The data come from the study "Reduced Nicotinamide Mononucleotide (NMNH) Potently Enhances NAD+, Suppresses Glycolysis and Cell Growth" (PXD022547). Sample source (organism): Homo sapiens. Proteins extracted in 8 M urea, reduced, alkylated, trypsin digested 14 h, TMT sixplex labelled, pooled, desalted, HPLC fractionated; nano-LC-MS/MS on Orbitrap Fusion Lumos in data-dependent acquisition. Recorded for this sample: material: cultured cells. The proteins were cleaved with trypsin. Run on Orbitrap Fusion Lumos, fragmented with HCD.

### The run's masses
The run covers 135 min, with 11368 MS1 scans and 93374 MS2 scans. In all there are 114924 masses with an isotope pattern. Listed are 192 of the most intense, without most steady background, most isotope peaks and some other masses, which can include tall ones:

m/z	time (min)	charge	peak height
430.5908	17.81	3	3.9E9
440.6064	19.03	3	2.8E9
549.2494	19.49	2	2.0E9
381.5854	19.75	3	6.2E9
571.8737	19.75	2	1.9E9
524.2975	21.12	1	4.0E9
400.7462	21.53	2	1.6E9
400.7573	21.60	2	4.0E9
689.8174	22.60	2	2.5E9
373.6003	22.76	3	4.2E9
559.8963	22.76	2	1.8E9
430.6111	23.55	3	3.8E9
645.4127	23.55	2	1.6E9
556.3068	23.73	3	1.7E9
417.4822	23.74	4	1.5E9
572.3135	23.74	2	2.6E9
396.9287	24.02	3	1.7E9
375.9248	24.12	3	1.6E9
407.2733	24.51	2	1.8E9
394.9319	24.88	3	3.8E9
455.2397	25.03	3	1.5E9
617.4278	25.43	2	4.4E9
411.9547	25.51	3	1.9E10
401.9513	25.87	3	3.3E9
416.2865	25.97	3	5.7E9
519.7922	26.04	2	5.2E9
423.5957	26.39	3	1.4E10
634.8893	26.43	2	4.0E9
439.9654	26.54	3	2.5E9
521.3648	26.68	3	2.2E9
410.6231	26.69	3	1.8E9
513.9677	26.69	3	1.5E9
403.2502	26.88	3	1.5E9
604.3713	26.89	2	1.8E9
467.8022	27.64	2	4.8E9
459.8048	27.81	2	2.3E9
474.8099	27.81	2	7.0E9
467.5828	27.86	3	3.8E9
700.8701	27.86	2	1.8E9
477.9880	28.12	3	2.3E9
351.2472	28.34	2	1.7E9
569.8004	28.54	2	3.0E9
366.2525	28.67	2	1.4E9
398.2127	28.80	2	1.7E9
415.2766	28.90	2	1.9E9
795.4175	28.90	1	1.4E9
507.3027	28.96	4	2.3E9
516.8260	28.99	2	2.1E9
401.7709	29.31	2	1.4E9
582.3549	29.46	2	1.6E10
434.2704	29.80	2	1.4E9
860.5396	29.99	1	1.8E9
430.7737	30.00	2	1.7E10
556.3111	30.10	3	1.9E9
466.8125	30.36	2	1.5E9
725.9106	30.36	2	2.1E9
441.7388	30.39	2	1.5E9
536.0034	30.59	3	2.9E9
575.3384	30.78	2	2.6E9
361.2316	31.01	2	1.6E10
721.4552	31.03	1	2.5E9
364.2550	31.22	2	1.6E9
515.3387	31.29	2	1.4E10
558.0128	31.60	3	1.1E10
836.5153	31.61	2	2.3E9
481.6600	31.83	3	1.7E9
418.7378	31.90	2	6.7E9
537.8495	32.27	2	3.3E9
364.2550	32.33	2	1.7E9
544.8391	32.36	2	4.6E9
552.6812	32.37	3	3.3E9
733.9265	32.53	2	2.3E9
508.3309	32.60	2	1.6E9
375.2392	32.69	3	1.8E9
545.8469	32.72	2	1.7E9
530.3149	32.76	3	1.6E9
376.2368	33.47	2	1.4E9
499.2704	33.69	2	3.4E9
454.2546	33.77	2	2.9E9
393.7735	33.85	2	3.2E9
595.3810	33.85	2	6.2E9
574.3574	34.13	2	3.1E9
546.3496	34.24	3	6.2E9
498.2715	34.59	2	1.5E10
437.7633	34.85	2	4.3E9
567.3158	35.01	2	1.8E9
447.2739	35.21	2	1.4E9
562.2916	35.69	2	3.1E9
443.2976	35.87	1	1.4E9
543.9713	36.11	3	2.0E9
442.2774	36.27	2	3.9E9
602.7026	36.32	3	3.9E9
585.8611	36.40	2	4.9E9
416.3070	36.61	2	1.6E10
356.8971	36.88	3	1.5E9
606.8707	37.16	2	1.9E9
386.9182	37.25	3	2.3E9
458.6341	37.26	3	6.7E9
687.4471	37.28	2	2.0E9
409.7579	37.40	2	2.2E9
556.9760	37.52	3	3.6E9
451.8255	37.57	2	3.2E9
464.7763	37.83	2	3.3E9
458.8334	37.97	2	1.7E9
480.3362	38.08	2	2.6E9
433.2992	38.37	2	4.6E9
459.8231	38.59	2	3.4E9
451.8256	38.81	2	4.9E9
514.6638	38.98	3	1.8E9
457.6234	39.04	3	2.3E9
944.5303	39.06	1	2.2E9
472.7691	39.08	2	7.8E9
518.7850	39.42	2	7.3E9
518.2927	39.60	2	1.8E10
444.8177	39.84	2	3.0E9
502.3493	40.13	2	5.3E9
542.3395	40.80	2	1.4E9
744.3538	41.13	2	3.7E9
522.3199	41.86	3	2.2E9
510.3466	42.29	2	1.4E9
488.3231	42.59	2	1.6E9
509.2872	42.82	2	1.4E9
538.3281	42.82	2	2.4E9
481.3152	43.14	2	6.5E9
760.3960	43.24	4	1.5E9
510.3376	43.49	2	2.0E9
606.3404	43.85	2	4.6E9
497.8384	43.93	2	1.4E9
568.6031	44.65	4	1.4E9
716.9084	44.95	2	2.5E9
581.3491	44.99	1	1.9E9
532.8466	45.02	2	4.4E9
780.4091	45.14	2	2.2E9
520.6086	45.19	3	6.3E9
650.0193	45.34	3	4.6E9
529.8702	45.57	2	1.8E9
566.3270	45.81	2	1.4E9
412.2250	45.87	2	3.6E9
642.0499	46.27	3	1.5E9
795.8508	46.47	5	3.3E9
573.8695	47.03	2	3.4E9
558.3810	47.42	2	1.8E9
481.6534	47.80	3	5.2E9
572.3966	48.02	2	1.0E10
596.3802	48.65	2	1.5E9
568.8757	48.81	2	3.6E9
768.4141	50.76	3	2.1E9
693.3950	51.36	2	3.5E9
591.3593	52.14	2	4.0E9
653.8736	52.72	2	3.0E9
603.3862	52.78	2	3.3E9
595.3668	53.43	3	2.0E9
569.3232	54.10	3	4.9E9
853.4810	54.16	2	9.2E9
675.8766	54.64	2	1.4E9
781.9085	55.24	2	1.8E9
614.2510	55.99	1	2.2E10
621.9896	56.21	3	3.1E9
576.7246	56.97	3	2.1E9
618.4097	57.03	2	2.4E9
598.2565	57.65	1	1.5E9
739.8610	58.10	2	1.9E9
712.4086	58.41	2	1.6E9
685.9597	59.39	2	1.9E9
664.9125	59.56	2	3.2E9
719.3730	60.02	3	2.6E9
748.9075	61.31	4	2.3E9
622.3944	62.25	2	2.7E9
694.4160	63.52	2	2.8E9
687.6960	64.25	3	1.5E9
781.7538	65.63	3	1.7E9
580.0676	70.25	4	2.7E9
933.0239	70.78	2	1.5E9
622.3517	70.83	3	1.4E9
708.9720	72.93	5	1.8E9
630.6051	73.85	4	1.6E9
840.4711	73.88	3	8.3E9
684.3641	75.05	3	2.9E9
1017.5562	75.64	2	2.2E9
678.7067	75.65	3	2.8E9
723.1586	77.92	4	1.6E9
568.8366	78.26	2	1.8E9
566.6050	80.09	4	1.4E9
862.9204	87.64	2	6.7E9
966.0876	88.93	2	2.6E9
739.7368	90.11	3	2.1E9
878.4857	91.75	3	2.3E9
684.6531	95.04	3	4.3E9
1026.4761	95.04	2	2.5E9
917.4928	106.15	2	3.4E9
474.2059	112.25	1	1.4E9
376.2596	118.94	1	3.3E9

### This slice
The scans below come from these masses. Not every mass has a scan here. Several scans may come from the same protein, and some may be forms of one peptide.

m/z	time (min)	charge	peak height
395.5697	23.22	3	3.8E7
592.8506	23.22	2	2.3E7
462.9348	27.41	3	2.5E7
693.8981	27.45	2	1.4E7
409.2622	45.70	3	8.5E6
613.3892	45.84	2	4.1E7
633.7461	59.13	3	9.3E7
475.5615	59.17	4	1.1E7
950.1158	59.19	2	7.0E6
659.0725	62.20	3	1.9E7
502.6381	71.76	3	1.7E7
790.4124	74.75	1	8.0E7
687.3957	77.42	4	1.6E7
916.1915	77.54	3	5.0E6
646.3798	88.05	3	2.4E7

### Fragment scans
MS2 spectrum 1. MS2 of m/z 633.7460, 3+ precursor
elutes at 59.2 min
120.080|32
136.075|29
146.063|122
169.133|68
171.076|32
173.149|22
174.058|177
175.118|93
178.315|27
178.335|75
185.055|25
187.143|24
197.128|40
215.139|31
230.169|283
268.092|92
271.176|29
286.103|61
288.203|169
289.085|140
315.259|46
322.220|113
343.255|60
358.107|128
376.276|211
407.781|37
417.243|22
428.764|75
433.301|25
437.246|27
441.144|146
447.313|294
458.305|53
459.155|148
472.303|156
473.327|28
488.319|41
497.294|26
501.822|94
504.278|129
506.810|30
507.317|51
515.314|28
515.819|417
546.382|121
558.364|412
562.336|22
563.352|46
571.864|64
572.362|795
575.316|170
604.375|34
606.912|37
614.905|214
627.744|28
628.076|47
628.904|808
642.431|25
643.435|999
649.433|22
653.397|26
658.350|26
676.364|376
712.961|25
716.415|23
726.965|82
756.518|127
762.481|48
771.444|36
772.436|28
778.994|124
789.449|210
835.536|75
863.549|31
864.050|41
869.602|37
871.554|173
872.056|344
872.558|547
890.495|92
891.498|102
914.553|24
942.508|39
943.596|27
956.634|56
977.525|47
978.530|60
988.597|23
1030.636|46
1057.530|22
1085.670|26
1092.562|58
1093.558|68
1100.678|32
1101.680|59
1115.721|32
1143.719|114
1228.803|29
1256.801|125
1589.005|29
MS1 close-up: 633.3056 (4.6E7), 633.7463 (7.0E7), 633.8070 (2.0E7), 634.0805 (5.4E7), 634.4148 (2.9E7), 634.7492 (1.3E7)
Interpreted peaks:
643.435,y4
628.904,b7^2
572.362,b6^2
515.819,b5^2
447.313,y2
230.169,tag ion
376.276,y1
472.303,b4^2
756.518,y5
1256.801,b7
778.994,y10^2
546.382,y3
1143.719,b6
322.220,y4^2
726.965,b9^2
169.133,int PV-CO
343.255,b1
956.634,y7
762.481,b10^2
628.076,precursor-NH3^3
315.259,a1
563.352,b6-H2O^2
1030.636,b5
197.128,int PV
407.781,b3^2
869.602,y6
1115.721,a6
506.810,b5-H2O^2
1228.803,a7
627.744,precursor-H2O^3
943.596,b4
1085.670,y8
712.961,y9-H2O^2
Assignment: [TMT6plex]-INK[TMT6plex]ESLLPVAK[TMT6plex] (very strong, 99%)
Protein: UTP--glucose-1-phosphate uridylyltransferase (UGP2, Q16851)

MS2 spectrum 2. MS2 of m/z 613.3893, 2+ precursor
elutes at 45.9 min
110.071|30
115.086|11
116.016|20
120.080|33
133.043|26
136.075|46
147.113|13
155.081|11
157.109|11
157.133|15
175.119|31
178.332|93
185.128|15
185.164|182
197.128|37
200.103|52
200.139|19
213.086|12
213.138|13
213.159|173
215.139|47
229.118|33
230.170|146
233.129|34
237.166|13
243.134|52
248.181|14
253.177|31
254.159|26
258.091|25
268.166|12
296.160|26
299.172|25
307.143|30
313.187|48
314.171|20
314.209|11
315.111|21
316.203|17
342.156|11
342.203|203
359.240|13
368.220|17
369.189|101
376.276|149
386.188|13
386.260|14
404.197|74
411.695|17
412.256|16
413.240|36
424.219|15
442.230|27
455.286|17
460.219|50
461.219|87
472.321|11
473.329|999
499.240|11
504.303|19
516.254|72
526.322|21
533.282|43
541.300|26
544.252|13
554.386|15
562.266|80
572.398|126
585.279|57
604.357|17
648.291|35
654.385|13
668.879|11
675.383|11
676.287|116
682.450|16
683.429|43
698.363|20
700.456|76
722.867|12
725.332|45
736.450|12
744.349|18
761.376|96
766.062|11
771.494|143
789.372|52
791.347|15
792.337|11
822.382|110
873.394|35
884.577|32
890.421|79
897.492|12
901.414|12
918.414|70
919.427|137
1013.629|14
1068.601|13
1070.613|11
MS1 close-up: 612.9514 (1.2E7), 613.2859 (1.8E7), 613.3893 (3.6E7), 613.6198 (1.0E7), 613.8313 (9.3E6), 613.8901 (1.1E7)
Interpreted peaks:
473.329,y2
342.203,b3
185.164,a2
213.159,b2
376.276,y1
230.170,tag ion
771.494,y5
572.398,y3
700.456,y4
243.134,int EI
200.103,int AQ
313.187,int IAQ
215.139,int EI-CO
683.429,y4-NH3
197.128,int VP
413.240,int VEIA
229.118,int VE
884.577,y6
442.230,int EIAQ
296.160,int EIA-H2O
299.172,int AQV
526.322,b5
314.171,int EIA
455.286,b4
412.256,int IAQV
682.450,y4-H2O
554.386,y3-H2O
157.133,int IA-CO
185.128,int IA
1013.629,y7
654.385,b6
314.209,a3
Assignment: LVEIAQVPK[TMT6plex] (very strong, 99%)
Protein: UTP--glucose-1-phosphate uridylyltransferase (UGP2, Q16851)

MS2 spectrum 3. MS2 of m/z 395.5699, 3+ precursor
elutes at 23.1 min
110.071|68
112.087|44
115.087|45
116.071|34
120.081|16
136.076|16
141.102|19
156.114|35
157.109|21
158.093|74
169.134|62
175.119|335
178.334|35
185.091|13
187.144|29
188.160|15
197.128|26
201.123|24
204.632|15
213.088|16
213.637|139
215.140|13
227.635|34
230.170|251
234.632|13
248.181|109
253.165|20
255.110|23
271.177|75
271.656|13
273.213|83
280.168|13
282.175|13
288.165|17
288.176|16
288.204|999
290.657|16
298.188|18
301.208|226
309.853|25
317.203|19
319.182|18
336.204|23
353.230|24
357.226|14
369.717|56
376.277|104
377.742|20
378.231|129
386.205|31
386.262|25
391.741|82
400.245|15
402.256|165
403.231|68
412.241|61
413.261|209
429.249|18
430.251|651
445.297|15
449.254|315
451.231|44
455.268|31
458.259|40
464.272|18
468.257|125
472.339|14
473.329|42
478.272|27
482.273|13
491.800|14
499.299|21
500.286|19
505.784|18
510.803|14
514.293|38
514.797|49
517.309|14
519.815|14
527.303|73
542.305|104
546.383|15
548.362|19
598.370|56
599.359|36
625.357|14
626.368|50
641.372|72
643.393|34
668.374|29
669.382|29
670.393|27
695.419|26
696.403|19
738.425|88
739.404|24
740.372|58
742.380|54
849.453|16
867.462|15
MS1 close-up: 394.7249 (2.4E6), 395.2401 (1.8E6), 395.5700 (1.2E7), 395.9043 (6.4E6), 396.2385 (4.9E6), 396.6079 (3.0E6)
Interpreted peaks:
288.204,y2
430.251,b2
175.119,y1
449.254,b6^2
230.170,tag ion
301.208,b1
402.256,a2
378.231,y6^2
468.257,int PVRD
542.305,y4-NH3
738.425,y6-NH3
273.213,a1
391.741,b5^2
271.177,y2-NH3
158.093,y1-NH3
527.303,b3
641.372,y5-NH3
403.231,y3
169.134,int PV-CO
412.241,b2-H2O
369.717,y6-NH3^2
626.368,b4
112.087,R-NH3 immonium
386.205,y3-NH3
197.128,int PV
353.230,int PVR
157.109,y1-H2O
867.462,y7-NH3
271.656,y4-NH3^2
482.273,int EPVR
280.168,y4^2
Assignment: [TMT6plex]-AEPVRDIR (very strong, 99%)
Protein: Isoform 3 of Protein Wiz (WIZ, O95785-3) (or a close relative)

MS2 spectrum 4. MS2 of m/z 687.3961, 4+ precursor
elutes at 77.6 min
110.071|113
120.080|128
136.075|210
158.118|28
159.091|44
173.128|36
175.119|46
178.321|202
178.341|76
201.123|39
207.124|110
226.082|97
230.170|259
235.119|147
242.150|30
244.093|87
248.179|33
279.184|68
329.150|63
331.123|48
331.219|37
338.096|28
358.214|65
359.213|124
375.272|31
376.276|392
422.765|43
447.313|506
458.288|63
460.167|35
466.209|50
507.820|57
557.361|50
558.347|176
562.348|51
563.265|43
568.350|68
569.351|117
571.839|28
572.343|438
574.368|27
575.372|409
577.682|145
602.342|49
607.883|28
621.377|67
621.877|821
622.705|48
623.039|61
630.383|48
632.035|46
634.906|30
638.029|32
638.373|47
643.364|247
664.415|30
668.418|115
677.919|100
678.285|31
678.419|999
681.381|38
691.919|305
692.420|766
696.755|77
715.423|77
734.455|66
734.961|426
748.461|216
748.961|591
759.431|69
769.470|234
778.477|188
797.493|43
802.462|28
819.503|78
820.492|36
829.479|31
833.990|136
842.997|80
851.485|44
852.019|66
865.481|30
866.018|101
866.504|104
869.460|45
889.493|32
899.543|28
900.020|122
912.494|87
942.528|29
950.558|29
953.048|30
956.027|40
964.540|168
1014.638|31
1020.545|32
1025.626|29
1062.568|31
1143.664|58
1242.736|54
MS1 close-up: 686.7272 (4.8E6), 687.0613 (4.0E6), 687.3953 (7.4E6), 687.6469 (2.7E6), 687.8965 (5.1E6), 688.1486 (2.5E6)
Interpreted peaks:
678.419,b8^2
621.877,b7^2
447.313,y2
572.343,b6^2
734.961,b9^2
575.372,y3
376.276,y1
230.170,tag ion
769.470,b10-H2O^2
778.477,b10^2
558.347,y3-NH3
964.540,b13^2
833.990,b11-H2O^2
900.020,b12^2
226.082,int EN-H2O
244.093,int EN
842.997,b11^2
819.503,y5
458.288,b4^2
507.820,b5^2
1242.736,b7
557.361,y3-H2O
331.123,int SEN
956.027,b13-NH3^2
201.123,int LS
173.128,int LS-CO
460.167,int SENE
1014.638,b5
242.150,int LQ
Assignment: [TMT6plex]-K[TMT6plex]AQEVEVLLSENEMLQAK[TMT6plex] (very strong, 99%)
Protein: GRIP1-associated protein 1 (GRIPAP1, Q4V328)

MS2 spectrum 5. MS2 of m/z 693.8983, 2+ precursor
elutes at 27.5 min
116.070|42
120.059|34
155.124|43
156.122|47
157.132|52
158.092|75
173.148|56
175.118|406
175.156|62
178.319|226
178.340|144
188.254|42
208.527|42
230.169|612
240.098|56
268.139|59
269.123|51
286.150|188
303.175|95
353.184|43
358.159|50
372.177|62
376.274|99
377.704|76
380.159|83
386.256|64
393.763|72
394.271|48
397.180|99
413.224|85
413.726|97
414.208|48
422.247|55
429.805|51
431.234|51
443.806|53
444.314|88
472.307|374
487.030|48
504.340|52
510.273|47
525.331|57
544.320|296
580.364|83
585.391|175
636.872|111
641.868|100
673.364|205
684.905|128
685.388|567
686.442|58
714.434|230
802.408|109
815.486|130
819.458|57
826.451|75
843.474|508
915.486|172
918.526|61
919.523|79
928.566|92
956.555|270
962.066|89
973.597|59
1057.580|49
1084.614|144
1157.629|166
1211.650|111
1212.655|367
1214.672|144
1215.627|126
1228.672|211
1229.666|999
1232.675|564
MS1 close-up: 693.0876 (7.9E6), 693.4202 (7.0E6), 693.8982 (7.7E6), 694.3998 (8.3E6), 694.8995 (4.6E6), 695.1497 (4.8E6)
Interpreted peaks:
230.169,tag ion
685.388,precursor-NH3^2
843.474,b5
175.118,y1
472.307,b2
1212.655,b8
544.320,y4
956.555,b6
714.434,b4
673.364,y5
286.150,y2-NH3
585.391,b3
915.486,y7
1084.614,b7
636.872,y8^2
802.408,y6
413.726,b5-NH3^2
303.175,y2
928.566,a6
444.314,a2
413.224,y3-H2O
826.451,b5-NH3
158.092,y1-NH3
372.177,int IEE
686.442,a4
422.247,b5^2
431.234,y3
414.208,y3-NH3
Assignment: NK[TMT6plex]IEELQQR (very strong, 99%)
Protein: GRIP1-associated protein 1 (GRIPAP1, Q4V328)

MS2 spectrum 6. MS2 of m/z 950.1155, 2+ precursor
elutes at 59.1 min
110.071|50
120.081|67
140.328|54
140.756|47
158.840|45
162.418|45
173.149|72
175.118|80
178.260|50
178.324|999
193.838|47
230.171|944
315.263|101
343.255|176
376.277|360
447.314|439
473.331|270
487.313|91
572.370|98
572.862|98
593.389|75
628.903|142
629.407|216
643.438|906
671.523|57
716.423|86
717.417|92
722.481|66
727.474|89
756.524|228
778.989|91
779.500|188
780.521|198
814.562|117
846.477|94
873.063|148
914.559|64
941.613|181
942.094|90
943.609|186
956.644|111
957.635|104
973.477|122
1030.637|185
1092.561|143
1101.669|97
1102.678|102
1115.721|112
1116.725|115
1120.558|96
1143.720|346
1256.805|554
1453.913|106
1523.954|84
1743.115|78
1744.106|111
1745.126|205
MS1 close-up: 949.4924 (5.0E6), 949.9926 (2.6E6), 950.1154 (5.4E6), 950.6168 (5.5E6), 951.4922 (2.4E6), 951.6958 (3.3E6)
The same neutral mass as scan 1, in a different charge state and at about the same time. Recurring here: scan 1's b7, b7^2, y1, y2, y4, y5, y7 and y10^2.
Interpreted peaks:
230.171,tag ion
643.438,y4
1256.805,b7
447.314,y2
376.277,y1
1143.720,b6
756.524,y5
629.407,b7^2 M+1
943.609,b4
1030.637,b5
941.613,precursor-NH3^2
343.255,b1
628.903,b7^2
814.562,b3
1116.725,a6 M+1
1115.721,a6
956.644,y7
315.263,a1
572.370,b6^2
778.989,y10^2
487.313,int K[TMT6plex]E
1523.954,b10
Assignment: [TMT6plex]-INK[TMT6plex]ESLLPVAK[TMT6plex] (very strong, 99%)
Protein: UTP--glucose-1-phosphate uridylyltransferase (UGP2, Q16851)

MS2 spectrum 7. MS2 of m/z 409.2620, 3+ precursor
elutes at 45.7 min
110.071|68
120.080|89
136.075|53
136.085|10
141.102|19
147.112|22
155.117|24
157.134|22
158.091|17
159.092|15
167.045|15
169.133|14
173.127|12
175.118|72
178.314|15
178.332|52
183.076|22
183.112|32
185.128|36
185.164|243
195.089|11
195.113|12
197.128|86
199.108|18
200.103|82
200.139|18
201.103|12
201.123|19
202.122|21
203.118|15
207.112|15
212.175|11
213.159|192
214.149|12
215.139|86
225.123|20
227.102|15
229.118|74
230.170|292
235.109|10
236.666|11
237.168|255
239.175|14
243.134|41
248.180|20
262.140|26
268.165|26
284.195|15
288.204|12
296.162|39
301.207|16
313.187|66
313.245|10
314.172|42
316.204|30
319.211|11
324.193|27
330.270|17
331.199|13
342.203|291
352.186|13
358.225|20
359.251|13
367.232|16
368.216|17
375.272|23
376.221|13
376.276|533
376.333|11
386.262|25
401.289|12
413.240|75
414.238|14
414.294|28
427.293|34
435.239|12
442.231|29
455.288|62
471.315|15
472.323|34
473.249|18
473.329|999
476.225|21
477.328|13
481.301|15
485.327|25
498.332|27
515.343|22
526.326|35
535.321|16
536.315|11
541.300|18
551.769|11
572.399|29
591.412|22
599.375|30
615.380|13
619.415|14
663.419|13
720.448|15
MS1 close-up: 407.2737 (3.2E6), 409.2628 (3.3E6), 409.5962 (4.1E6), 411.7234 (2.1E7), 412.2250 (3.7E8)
Same neutral mass as scan 2, in a different charge state and at about the same time. Shared peaks include that scan's b2, b3, b4, b5, y1, y2 and y3.
Interpreted peaks:
473.329,y2
376.276,y1
230.170,tag ion
342.203,b3
237.168,y2^2
185.164,a2
213.159,b2
197.128,int VP
215.139,int EI-CO
200.103,int AQ
413.240,int VEIA
229.118,int VE
313.187,int IAQ
455.288,b4
314.172,int EIA
243.134,int EI
296.162,int EIA-H2O
185.128,int IA
526.326,b5
427.293,a4
442.231,int EIAQ
572.399,y3
498.332,a5
324.193,b3-H2O
157.134,int IA-CO
225.123,int EI-H2O
201.123,int VE-CO
169.133,int VP-CO
359.251,y1-NH3
Assignment: LVEIAQVPK[TMT6plex] (very strong, 99%)
Protein: UTP--glucose-1-phosphate uridylyltransferase (UGP2, Q16851)

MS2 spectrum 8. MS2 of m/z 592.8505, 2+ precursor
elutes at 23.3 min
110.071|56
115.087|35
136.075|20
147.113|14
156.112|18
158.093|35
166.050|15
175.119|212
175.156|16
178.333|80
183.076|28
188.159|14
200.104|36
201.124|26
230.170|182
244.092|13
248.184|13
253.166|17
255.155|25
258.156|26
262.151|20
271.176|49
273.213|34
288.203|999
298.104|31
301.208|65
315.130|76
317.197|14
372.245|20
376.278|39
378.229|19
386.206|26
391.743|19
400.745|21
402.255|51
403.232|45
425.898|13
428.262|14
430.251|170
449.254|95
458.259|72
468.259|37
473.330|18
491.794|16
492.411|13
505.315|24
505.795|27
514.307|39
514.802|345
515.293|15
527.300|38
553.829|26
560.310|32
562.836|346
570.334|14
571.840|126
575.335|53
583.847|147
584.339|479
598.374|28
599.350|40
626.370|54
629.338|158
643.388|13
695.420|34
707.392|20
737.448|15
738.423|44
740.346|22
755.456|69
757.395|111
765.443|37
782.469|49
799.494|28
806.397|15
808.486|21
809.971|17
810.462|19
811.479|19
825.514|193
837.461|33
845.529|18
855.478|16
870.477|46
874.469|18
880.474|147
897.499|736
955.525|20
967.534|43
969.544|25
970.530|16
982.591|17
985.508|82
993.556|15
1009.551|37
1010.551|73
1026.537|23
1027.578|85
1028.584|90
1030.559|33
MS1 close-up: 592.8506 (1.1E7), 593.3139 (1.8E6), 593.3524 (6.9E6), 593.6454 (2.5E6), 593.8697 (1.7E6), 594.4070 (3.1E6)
The same neutral mass as scan 3, at another charge and at about the same time. Shared peaks include scan 3's b3, b4, b5^2, b6^2, y1, y2, y3 and y6^2.
Interpreted peaks:
288.203,y2
897.499,b6
584.339,precursor-NH3^2
175.119,y1
230.170,tag ion
430.251,b2
583.847,precursor-H2O^2
880.474,b6-NH3
449.254,b6^2
755.456,y6
301.208,b1
626.370,b4
402.255,a2
782.469,b5
271.176,y2-NH3
403.232,y3
738.423,y6-NH3
527.300,b3
765.443,b5-NH3
468.259,int PVRD
158.093,y1-NH3
273.213,a1
598.374,a4
505.795,b7^2
386.206,y3-NH3
391.743,b5^2
378.229,y6^2
737.448,y6-H2O
993.556,b7-NH3
Assignment: [TMT6plex]-AEPVRDIR (very strong, 99%)
Protein: Isoform 3 of Protein Wiz (WIZ, O95785-3) (or a close relative)

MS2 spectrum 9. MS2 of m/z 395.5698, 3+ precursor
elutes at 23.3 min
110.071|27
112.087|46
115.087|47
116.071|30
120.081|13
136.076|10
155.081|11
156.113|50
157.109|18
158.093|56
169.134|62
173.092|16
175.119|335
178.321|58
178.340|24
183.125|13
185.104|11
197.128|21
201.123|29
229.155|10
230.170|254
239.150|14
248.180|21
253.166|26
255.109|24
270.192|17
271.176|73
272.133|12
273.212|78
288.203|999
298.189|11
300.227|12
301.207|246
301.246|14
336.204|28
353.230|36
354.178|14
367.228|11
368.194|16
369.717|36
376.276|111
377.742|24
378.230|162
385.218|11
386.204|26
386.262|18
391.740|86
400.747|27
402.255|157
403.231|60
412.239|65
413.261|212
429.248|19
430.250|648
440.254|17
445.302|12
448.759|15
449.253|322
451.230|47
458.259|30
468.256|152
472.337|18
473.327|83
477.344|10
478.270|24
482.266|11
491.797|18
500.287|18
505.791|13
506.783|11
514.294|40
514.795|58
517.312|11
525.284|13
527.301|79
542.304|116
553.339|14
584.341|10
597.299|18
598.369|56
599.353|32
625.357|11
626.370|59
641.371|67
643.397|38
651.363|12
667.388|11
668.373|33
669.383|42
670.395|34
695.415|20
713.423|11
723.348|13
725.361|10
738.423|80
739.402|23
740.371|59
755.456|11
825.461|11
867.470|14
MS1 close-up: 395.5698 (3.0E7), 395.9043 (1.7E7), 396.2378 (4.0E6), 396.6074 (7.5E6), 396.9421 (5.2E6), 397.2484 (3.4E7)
The same precursor as scan 3 and at about the same time. Recurring here: scan 3's b3, b4, b5^2, b6^2, y1, y2, y3 and y6^2.
Interpreted peaks:
288.203,y2
430.250,b2
175.119,y1
449.253,b6^2
230.170,tag ion
301.207,b1
378.230,y6^2
402.255,a2
468.256,int PVRD
542.304,y4-NH3
391.740,b5^2
738.423,y6-NH3
527.301,b3
273.212,a1
271.176,y2-NH3
641.371,y5-NH3
412.239,b2-H2O
169.134,int PV-CO
403.231,y3
626.370,b4
158.093,y1-NH3
112.087,R-NH3 immonium
369.717,y6-NH3^2
353.230,int PVR
386.204,y3-NH3
197.128,int PV
157.109,y1-H2O
270.192,y2-H2O
867.470,y7-NH3
505.791,b7^2
272.133,int RD
755.456,y6
385.218,y3-H2O
Assignment: [TMT6plex]-AEPVRDIR (very strong, 99%)
Protein: Isoform 3 of Protein Wiz (WIZ, O95785-3) (or a close relative)

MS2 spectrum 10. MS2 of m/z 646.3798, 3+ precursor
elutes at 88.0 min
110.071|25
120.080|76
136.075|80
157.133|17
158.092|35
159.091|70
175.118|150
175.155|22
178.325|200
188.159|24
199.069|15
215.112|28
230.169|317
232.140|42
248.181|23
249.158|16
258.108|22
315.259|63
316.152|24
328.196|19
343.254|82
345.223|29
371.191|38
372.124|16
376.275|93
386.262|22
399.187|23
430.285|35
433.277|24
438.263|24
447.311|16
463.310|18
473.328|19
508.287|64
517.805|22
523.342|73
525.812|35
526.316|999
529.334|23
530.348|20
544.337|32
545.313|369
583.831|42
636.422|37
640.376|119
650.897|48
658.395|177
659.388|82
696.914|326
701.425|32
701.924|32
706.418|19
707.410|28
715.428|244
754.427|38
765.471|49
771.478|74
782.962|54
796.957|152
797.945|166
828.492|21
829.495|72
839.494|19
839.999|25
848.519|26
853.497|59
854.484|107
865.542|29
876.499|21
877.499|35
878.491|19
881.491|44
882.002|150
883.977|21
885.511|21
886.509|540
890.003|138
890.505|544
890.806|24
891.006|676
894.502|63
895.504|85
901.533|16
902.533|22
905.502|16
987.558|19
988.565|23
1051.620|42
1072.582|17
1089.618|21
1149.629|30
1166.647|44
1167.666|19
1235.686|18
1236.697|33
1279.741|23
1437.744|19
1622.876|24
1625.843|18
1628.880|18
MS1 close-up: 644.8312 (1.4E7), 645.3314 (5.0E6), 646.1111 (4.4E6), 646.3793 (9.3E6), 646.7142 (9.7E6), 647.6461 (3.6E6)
Interpreted peaks:
526.316,y6^2
886.509,b6
545.313,b3
696.914,y9^2
230.169,tag ion
715.428,b8^2
658.395,b4
797.945,y11^2
796.957,b9^2
175.118,y1
882.002,b11^2
640.376,y8^2
343.254,b1
136.075,Y immonium
771.478,b5
159.091,W immonium
508.287,y4
315.259,a1
853.497,b10^2
1166.647,y7
583.831,y7^2
232.140,y2
1051.620,y6
754.427,y10^2
430.285,b2
158.092,y1-NH3
1149.629,y7-NH3
865.542,y5
345.223,y3
707.410,int WK[TMT6plex]Y
215.112,y2-NH3
848.519,y5-NH3
433.277,y5^2
316.152,int SDL
1279.741,y8
517.805,y6-NH3^2
706.418,b8-H2O^2
328.196,y3-NH3
1072.582,b7
Assignment: [TMT6plex]-LSDLLDWK[TMT6plex]YLGR (very strong, 99%)
Protein: Glycogen [starch] synthase, muscle (GYS1, P13807)

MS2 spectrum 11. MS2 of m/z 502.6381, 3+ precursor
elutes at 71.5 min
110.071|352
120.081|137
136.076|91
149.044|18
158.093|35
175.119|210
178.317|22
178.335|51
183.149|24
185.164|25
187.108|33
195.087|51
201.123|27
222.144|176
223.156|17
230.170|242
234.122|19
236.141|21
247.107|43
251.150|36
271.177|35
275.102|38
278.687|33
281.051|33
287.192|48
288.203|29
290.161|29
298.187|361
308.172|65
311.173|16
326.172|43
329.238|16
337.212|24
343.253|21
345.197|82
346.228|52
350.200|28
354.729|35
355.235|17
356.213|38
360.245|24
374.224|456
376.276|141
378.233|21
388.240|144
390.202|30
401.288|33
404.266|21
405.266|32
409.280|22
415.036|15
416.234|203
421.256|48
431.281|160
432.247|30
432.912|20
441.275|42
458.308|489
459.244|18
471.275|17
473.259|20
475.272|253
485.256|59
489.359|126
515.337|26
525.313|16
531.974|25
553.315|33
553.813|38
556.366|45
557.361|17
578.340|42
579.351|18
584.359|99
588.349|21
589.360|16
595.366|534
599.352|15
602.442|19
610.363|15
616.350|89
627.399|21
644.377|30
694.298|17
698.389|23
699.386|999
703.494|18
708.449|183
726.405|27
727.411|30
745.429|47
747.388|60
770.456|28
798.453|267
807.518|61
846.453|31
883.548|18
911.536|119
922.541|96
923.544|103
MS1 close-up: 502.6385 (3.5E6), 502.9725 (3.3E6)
Interpreted peaks:
699.386,b5
595.366,y5
458.308,y4
374.224,b2
298.187,y5^2
110.071,H immonium
798.453,b6
230.170,tag ion
175.119,y1
708.449,y6
911.536,b7
923.544,y8 M+1
584.359,b4
922.541,y8
308.172,int LHG
807.518,y7
346.228,a2
195.087,int HG
287.192,b1
421.256,int LHGL
556.366,a4
326.172,int PID
578.340,y5-NH3
356.213,b2-H2O
553.813,b9^2 M+1
251.150,int LH
271.177,y2-NH3
158.093,y1-NH3
354.729,y6^2
401.288,y3
553.315,b9^2
288.203,y2
770.456,a6
404.266,y7^2
378.233,y10^3
883.548,a7
223.156,int LH-CO
471.275,b3
610.363,y11^2
Assignment: [TMT6plex]-GSPIDVLHGLIR (very strong, 99%)
Protein: Isoform 3 of Protein Wiz (WIZ, O95785-3)

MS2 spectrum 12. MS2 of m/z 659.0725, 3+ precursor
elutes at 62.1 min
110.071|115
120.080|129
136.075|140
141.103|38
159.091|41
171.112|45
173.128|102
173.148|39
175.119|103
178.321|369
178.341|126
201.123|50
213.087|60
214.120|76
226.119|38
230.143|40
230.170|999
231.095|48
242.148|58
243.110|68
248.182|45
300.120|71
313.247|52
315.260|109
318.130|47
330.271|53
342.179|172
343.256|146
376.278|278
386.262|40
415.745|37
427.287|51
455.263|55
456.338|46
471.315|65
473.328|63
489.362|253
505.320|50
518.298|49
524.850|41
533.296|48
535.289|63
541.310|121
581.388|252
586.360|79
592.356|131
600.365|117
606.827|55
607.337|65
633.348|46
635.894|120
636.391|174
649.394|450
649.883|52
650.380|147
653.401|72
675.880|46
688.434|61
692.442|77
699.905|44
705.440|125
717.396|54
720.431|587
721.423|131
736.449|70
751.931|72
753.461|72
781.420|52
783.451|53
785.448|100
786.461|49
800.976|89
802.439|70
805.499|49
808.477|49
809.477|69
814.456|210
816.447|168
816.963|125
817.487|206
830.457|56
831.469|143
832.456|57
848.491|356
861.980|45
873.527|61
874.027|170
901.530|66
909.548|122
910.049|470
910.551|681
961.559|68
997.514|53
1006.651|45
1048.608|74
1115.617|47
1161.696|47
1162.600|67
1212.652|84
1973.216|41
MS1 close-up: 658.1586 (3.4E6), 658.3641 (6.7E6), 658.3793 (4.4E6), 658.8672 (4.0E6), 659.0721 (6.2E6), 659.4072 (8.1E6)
Interpreted peaks:
230.170,tag ion
376.278,y1
636.391,b7^2 M+1
343.256,b1
592.356,y3
705.440,y4
635.894,b7^2
600.365,b3
315.260,a1
692.442,b8^2
653.401,precursor-NH3^3
471.315,b2
688.434,y8^2
505.320,y2
808.477,y10-NH3^2
Assignment: [TMT6plex]-LQEELAK[TMT6plex]LSEK[TMT6plex] (strong, 90%)
Protein: GRIP1-associated protein 1 (GRIPAP1, Q4V328)

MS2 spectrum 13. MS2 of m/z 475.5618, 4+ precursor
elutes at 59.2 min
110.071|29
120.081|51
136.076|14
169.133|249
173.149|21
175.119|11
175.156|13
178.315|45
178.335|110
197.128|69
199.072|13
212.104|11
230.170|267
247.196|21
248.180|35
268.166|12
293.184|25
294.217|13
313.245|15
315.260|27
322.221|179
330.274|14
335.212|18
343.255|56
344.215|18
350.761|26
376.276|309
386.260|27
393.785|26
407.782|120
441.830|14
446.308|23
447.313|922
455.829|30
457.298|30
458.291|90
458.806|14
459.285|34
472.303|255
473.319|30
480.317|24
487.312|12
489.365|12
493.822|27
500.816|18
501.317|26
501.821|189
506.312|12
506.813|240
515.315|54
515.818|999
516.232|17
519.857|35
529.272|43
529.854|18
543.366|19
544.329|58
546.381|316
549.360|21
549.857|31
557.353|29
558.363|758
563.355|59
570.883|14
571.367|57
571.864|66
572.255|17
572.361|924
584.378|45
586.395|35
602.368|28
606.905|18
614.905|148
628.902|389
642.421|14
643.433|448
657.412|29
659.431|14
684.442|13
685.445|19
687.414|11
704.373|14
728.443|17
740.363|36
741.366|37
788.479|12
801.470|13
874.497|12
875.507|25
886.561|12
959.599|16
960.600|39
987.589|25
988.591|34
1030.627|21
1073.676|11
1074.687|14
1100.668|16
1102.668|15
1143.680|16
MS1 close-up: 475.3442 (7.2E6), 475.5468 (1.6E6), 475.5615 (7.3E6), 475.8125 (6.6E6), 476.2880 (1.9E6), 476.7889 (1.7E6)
Same neutral mass as scan 6, in a different charge state and at about the same time. Shared peaks include scan 6's b1, b5, b6^2, b7^2, y1, y2 and y4.
Interpreted peaks:
515.818,b5^2
572.361,b6^2
447.313,y2
643.433,y4
628.902,b7^2
546.381,y3
376.276,y1
230.170,tag ion
472.303,b4^2
169.133,int PV-CO
506.813,b5-H2O^2
322.221,y4^2
407.782,b3^2
197.128,int PV
563.355,b6-H2O^2
343.255,b1
457.298,b2
315.260,a1
1030.627,b5
487.312,int K[TMT6plex]E
268.166,int PVA
Assignment: [TMT6plex]-INK[TMT6plex]ESLLPVAK[TMT6plex] (very strong, 99%)
Protein: UTP--glucose-1-phosphate uridylyltransferase (UGP2, Q16851)

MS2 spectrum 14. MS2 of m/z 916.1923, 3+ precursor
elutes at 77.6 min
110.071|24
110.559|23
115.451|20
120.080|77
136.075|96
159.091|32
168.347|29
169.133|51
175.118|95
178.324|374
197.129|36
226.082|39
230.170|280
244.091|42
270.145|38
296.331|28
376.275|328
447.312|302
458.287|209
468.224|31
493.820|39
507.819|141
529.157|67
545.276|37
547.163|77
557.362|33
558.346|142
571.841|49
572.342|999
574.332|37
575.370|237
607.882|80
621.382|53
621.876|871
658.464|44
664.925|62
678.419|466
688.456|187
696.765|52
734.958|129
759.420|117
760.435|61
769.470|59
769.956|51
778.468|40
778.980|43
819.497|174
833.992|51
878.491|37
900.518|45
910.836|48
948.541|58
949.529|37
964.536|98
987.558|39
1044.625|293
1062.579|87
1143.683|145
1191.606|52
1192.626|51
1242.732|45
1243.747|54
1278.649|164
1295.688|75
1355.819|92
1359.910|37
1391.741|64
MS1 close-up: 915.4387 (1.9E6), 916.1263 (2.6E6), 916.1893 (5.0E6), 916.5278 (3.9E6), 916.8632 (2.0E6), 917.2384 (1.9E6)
Same neutral mass as scan 4, at another charge and at about the same time. Shared peaks include scan 4's b8^2, b9^2, b10^2, b13^2, y1, y2, y3 and y5.
Interpreted peaks:
572.342,b6^2
621.876,b7^2
678.419,b8^2
376.275,y1
447.312,y2
230.170,tag ion
575.370,y3
458.287,b4^2
688.456,y4
819.497,y5
1278.649,y9
1143.683,b6
558.346,y3-NH3
507.819,b5^2
734.958,b9^2
964.536,b13^2
1355.819,b8
1062.579,y7
1391.741,y10
769.470,b10-H2O^2
948.541,y6
1191.606,y8
769.956,b10-NH3^2
833.992,b11-H2O^2
1242.732,b7
658.464,b2
244.091,int EN
778.468,b10^2
226.082,int EN-H2O
557.362,y3-H2O
Assignment: [TMT6plex]-K[TMT6plex]AQEVEVLLSENEMLQAK[TMT6plex] (very strong, 99%)
Protein: GRIP1-associated protein 1 (GRIPAP1, Q4V328)

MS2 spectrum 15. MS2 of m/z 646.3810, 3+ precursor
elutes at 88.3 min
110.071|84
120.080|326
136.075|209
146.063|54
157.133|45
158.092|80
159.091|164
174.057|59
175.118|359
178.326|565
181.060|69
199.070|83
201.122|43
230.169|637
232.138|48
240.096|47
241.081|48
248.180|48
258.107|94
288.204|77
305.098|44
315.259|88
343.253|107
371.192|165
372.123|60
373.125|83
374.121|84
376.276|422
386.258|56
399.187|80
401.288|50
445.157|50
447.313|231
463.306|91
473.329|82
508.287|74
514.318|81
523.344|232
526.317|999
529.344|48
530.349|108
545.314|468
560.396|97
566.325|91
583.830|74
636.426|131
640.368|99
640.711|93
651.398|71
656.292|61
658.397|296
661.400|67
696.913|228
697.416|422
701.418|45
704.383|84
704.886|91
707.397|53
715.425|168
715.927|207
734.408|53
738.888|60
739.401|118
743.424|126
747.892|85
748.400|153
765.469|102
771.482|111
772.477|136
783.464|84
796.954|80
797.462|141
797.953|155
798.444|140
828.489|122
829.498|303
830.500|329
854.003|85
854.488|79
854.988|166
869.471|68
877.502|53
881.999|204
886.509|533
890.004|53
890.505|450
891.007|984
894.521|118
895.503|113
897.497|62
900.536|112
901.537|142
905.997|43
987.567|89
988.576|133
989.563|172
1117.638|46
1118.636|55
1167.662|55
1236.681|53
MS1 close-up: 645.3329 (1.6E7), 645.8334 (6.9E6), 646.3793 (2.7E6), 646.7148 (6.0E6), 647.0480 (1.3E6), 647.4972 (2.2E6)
The same precursor as scan 10 and at about the same time. The peaks in common include scan 10's y1, y2, y4, y6^2, y7^2, y8^2, y9^2 and y11^2.
Interpreted peaks:
526.317,y6^2
230.169,tag ion
886.509,b6
545.314,b3
175.118,y1
658.397,b4
696.913,y9^2
136.075,Y immonium
715.927,b8^2 M+1
881.999,b11^2
715.425,b8^2
159.091,W immonium
797.953,y11^2
797.462,b9^2 M+1
771.482,b5
343.253,b1
640.368,y8^2
640.711,precursor-NH3^3
315.259,a1
158.092,y1-NH3
796.954,b9^2
583.830,y7^2
508.287,y4
232.138,y2
Assignment: [TMT6plex]-LSDLLDWK[TMT6plex]YLGR (very strong, 99%)
Protein: Glycogen [starch] synthase, muscle (GYS1, P13807)

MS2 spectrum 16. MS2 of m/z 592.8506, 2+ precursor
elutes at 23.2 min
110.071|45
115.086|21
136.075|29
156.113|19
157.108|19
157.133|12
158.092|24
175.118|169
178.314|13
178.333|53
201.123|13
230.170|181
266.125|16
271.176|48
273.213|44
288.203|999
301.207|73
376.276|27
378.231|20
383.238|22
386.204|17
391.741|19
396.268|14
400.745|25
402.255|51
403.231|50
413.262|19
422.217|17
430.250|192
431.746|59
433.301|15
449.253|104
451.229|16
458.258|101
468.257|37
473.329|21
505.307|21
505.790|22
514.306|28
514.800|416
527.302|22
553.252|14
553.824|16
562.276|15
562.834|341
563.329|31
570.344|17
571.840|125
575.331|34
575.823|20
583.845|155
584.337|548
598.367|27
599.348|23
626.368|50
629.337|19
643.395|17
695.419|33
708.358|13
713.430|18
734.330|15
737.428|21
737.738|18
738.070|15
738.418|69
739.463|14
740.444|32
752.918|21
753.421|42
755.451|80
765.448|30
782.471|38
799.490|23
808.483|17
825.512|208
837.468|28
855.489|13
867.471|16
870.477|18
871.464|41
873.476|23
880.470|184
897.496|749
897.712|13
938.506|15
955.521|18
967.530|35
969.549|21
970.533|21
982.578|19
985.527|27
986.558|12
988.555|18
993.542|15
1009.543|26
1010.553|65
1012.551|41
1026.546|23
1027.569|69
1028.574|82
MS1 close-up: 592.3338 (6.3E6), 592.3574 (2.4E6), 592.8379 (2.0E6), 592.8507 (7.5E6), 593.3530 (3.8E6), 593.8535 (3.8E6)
The same precursor as scan 8 and at about the same time. Shared peaks include scan 8's b6, b6^2, b7^2, y1, y2, y3, y6 and y6^2.
Interpreted peaks:
288.203,y2
897.496,b6
584.337,precursor-NH3^2
430.250,b2
880.470,b6-NH3
230.170,tag ion
175.118,y1
583.845,precursor-H2O^2
449.253,b6^2
755.451,y6
301.207,b1
738.418,y6-NH3
402.255,a2
403.231,y3
626.368,b4
271.176,y2-NH3
273.213,a1
782.471,b5
468.257,int PVRD
765.448,b5-NH3
158.092,y1-NH3
527.302,b3
505.790,b7^2
378.231,y6^2
391.741,b5^2
157.108,y1-H2O
386.204,y3-NH3
867.471,y7-NH3
Assignment: [TMT6plex]-AEPVRDIR (very strong, 99%)
Protein: Isoform 3 of Protein Wiz (WIZ, O95785-3) (or a close relative)

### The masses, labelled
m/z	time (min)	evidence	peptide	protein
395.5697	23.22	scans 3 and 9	[TMT6plex]-AEPVRDIR	WIZ (or a close relative)
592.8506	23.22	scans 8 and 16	[TMT6plex]-AEPVRDIR	WIZ (or a close relative)
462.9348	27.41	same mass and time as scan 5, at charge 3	NK[TMT6plex]IEELQQR	GRIPAP1
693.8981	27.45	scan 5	NK[TMT6plex]IEELQQR	GRIPAP1
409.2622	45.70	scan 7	LVEIAQVPK[TMT6plex]	UGP2
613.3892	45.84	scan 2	LVEIAQVPK[TMT6plex]	UGP2
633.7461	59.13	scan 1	[TMT6plex]-INK[TMT6plex]ESLLPVAK[TMT6plex]	UGP2
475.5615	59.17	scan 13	[TMT6plex]-INK[TMT6plex]ESLLPVAK[TMT6plex]	UGP2
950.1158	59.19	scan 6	[TMT6plex]-INK[TMT6plex]ESLLPVAK[TMT6plex]	UGP2
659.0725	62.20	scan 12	[TMT6plex]-LQEELAK[TMT6plex]LSEK[TMT6plex]	GRIPAP1
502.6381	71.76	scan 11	[TMT6plex]-GSPIDVLHGLIR	WIZ
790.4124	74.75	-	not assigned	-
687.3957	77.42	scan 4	[TMT6plex]-K[TMT6plex]AQEVEVLLSENEMLQAK[TMT6plex]	GRIPAP1
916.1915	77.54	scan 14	[TMT6plex]-K[TMT6plex]AQEVEVLLSENEMLQAK[TMT6plex]	GRIPAP1
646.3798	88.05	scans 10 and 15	[TMT6plex]-LSDLLDWK[TMT6plex]YLGR	GYS1

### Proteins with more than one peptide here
- Scans 1, 2, 6, 7 and 13: 2 peptides of UTP--glucose-1-phosphate uridylyltransferase (UGP2, Q16851). These scans cover residues 196-206 and 304-312 of its 508 residues.
- Scans 3, 8, 9, 11 and 16: 2 peptides of Isoform 3 of Protein Wiz (WIZ, O95785-3). These scans cover residues 259-270 and 535-542 of its 965 residues. 1 of the peptides could also come from a close relative.
- Scans 4, 5, 12 and 14: 3 peptides of GRIP1-associated protein 1 (GRIPAP1, Q4V328). These scans cover residues 64-81, 224-234 and 258-266 of its 841 residues.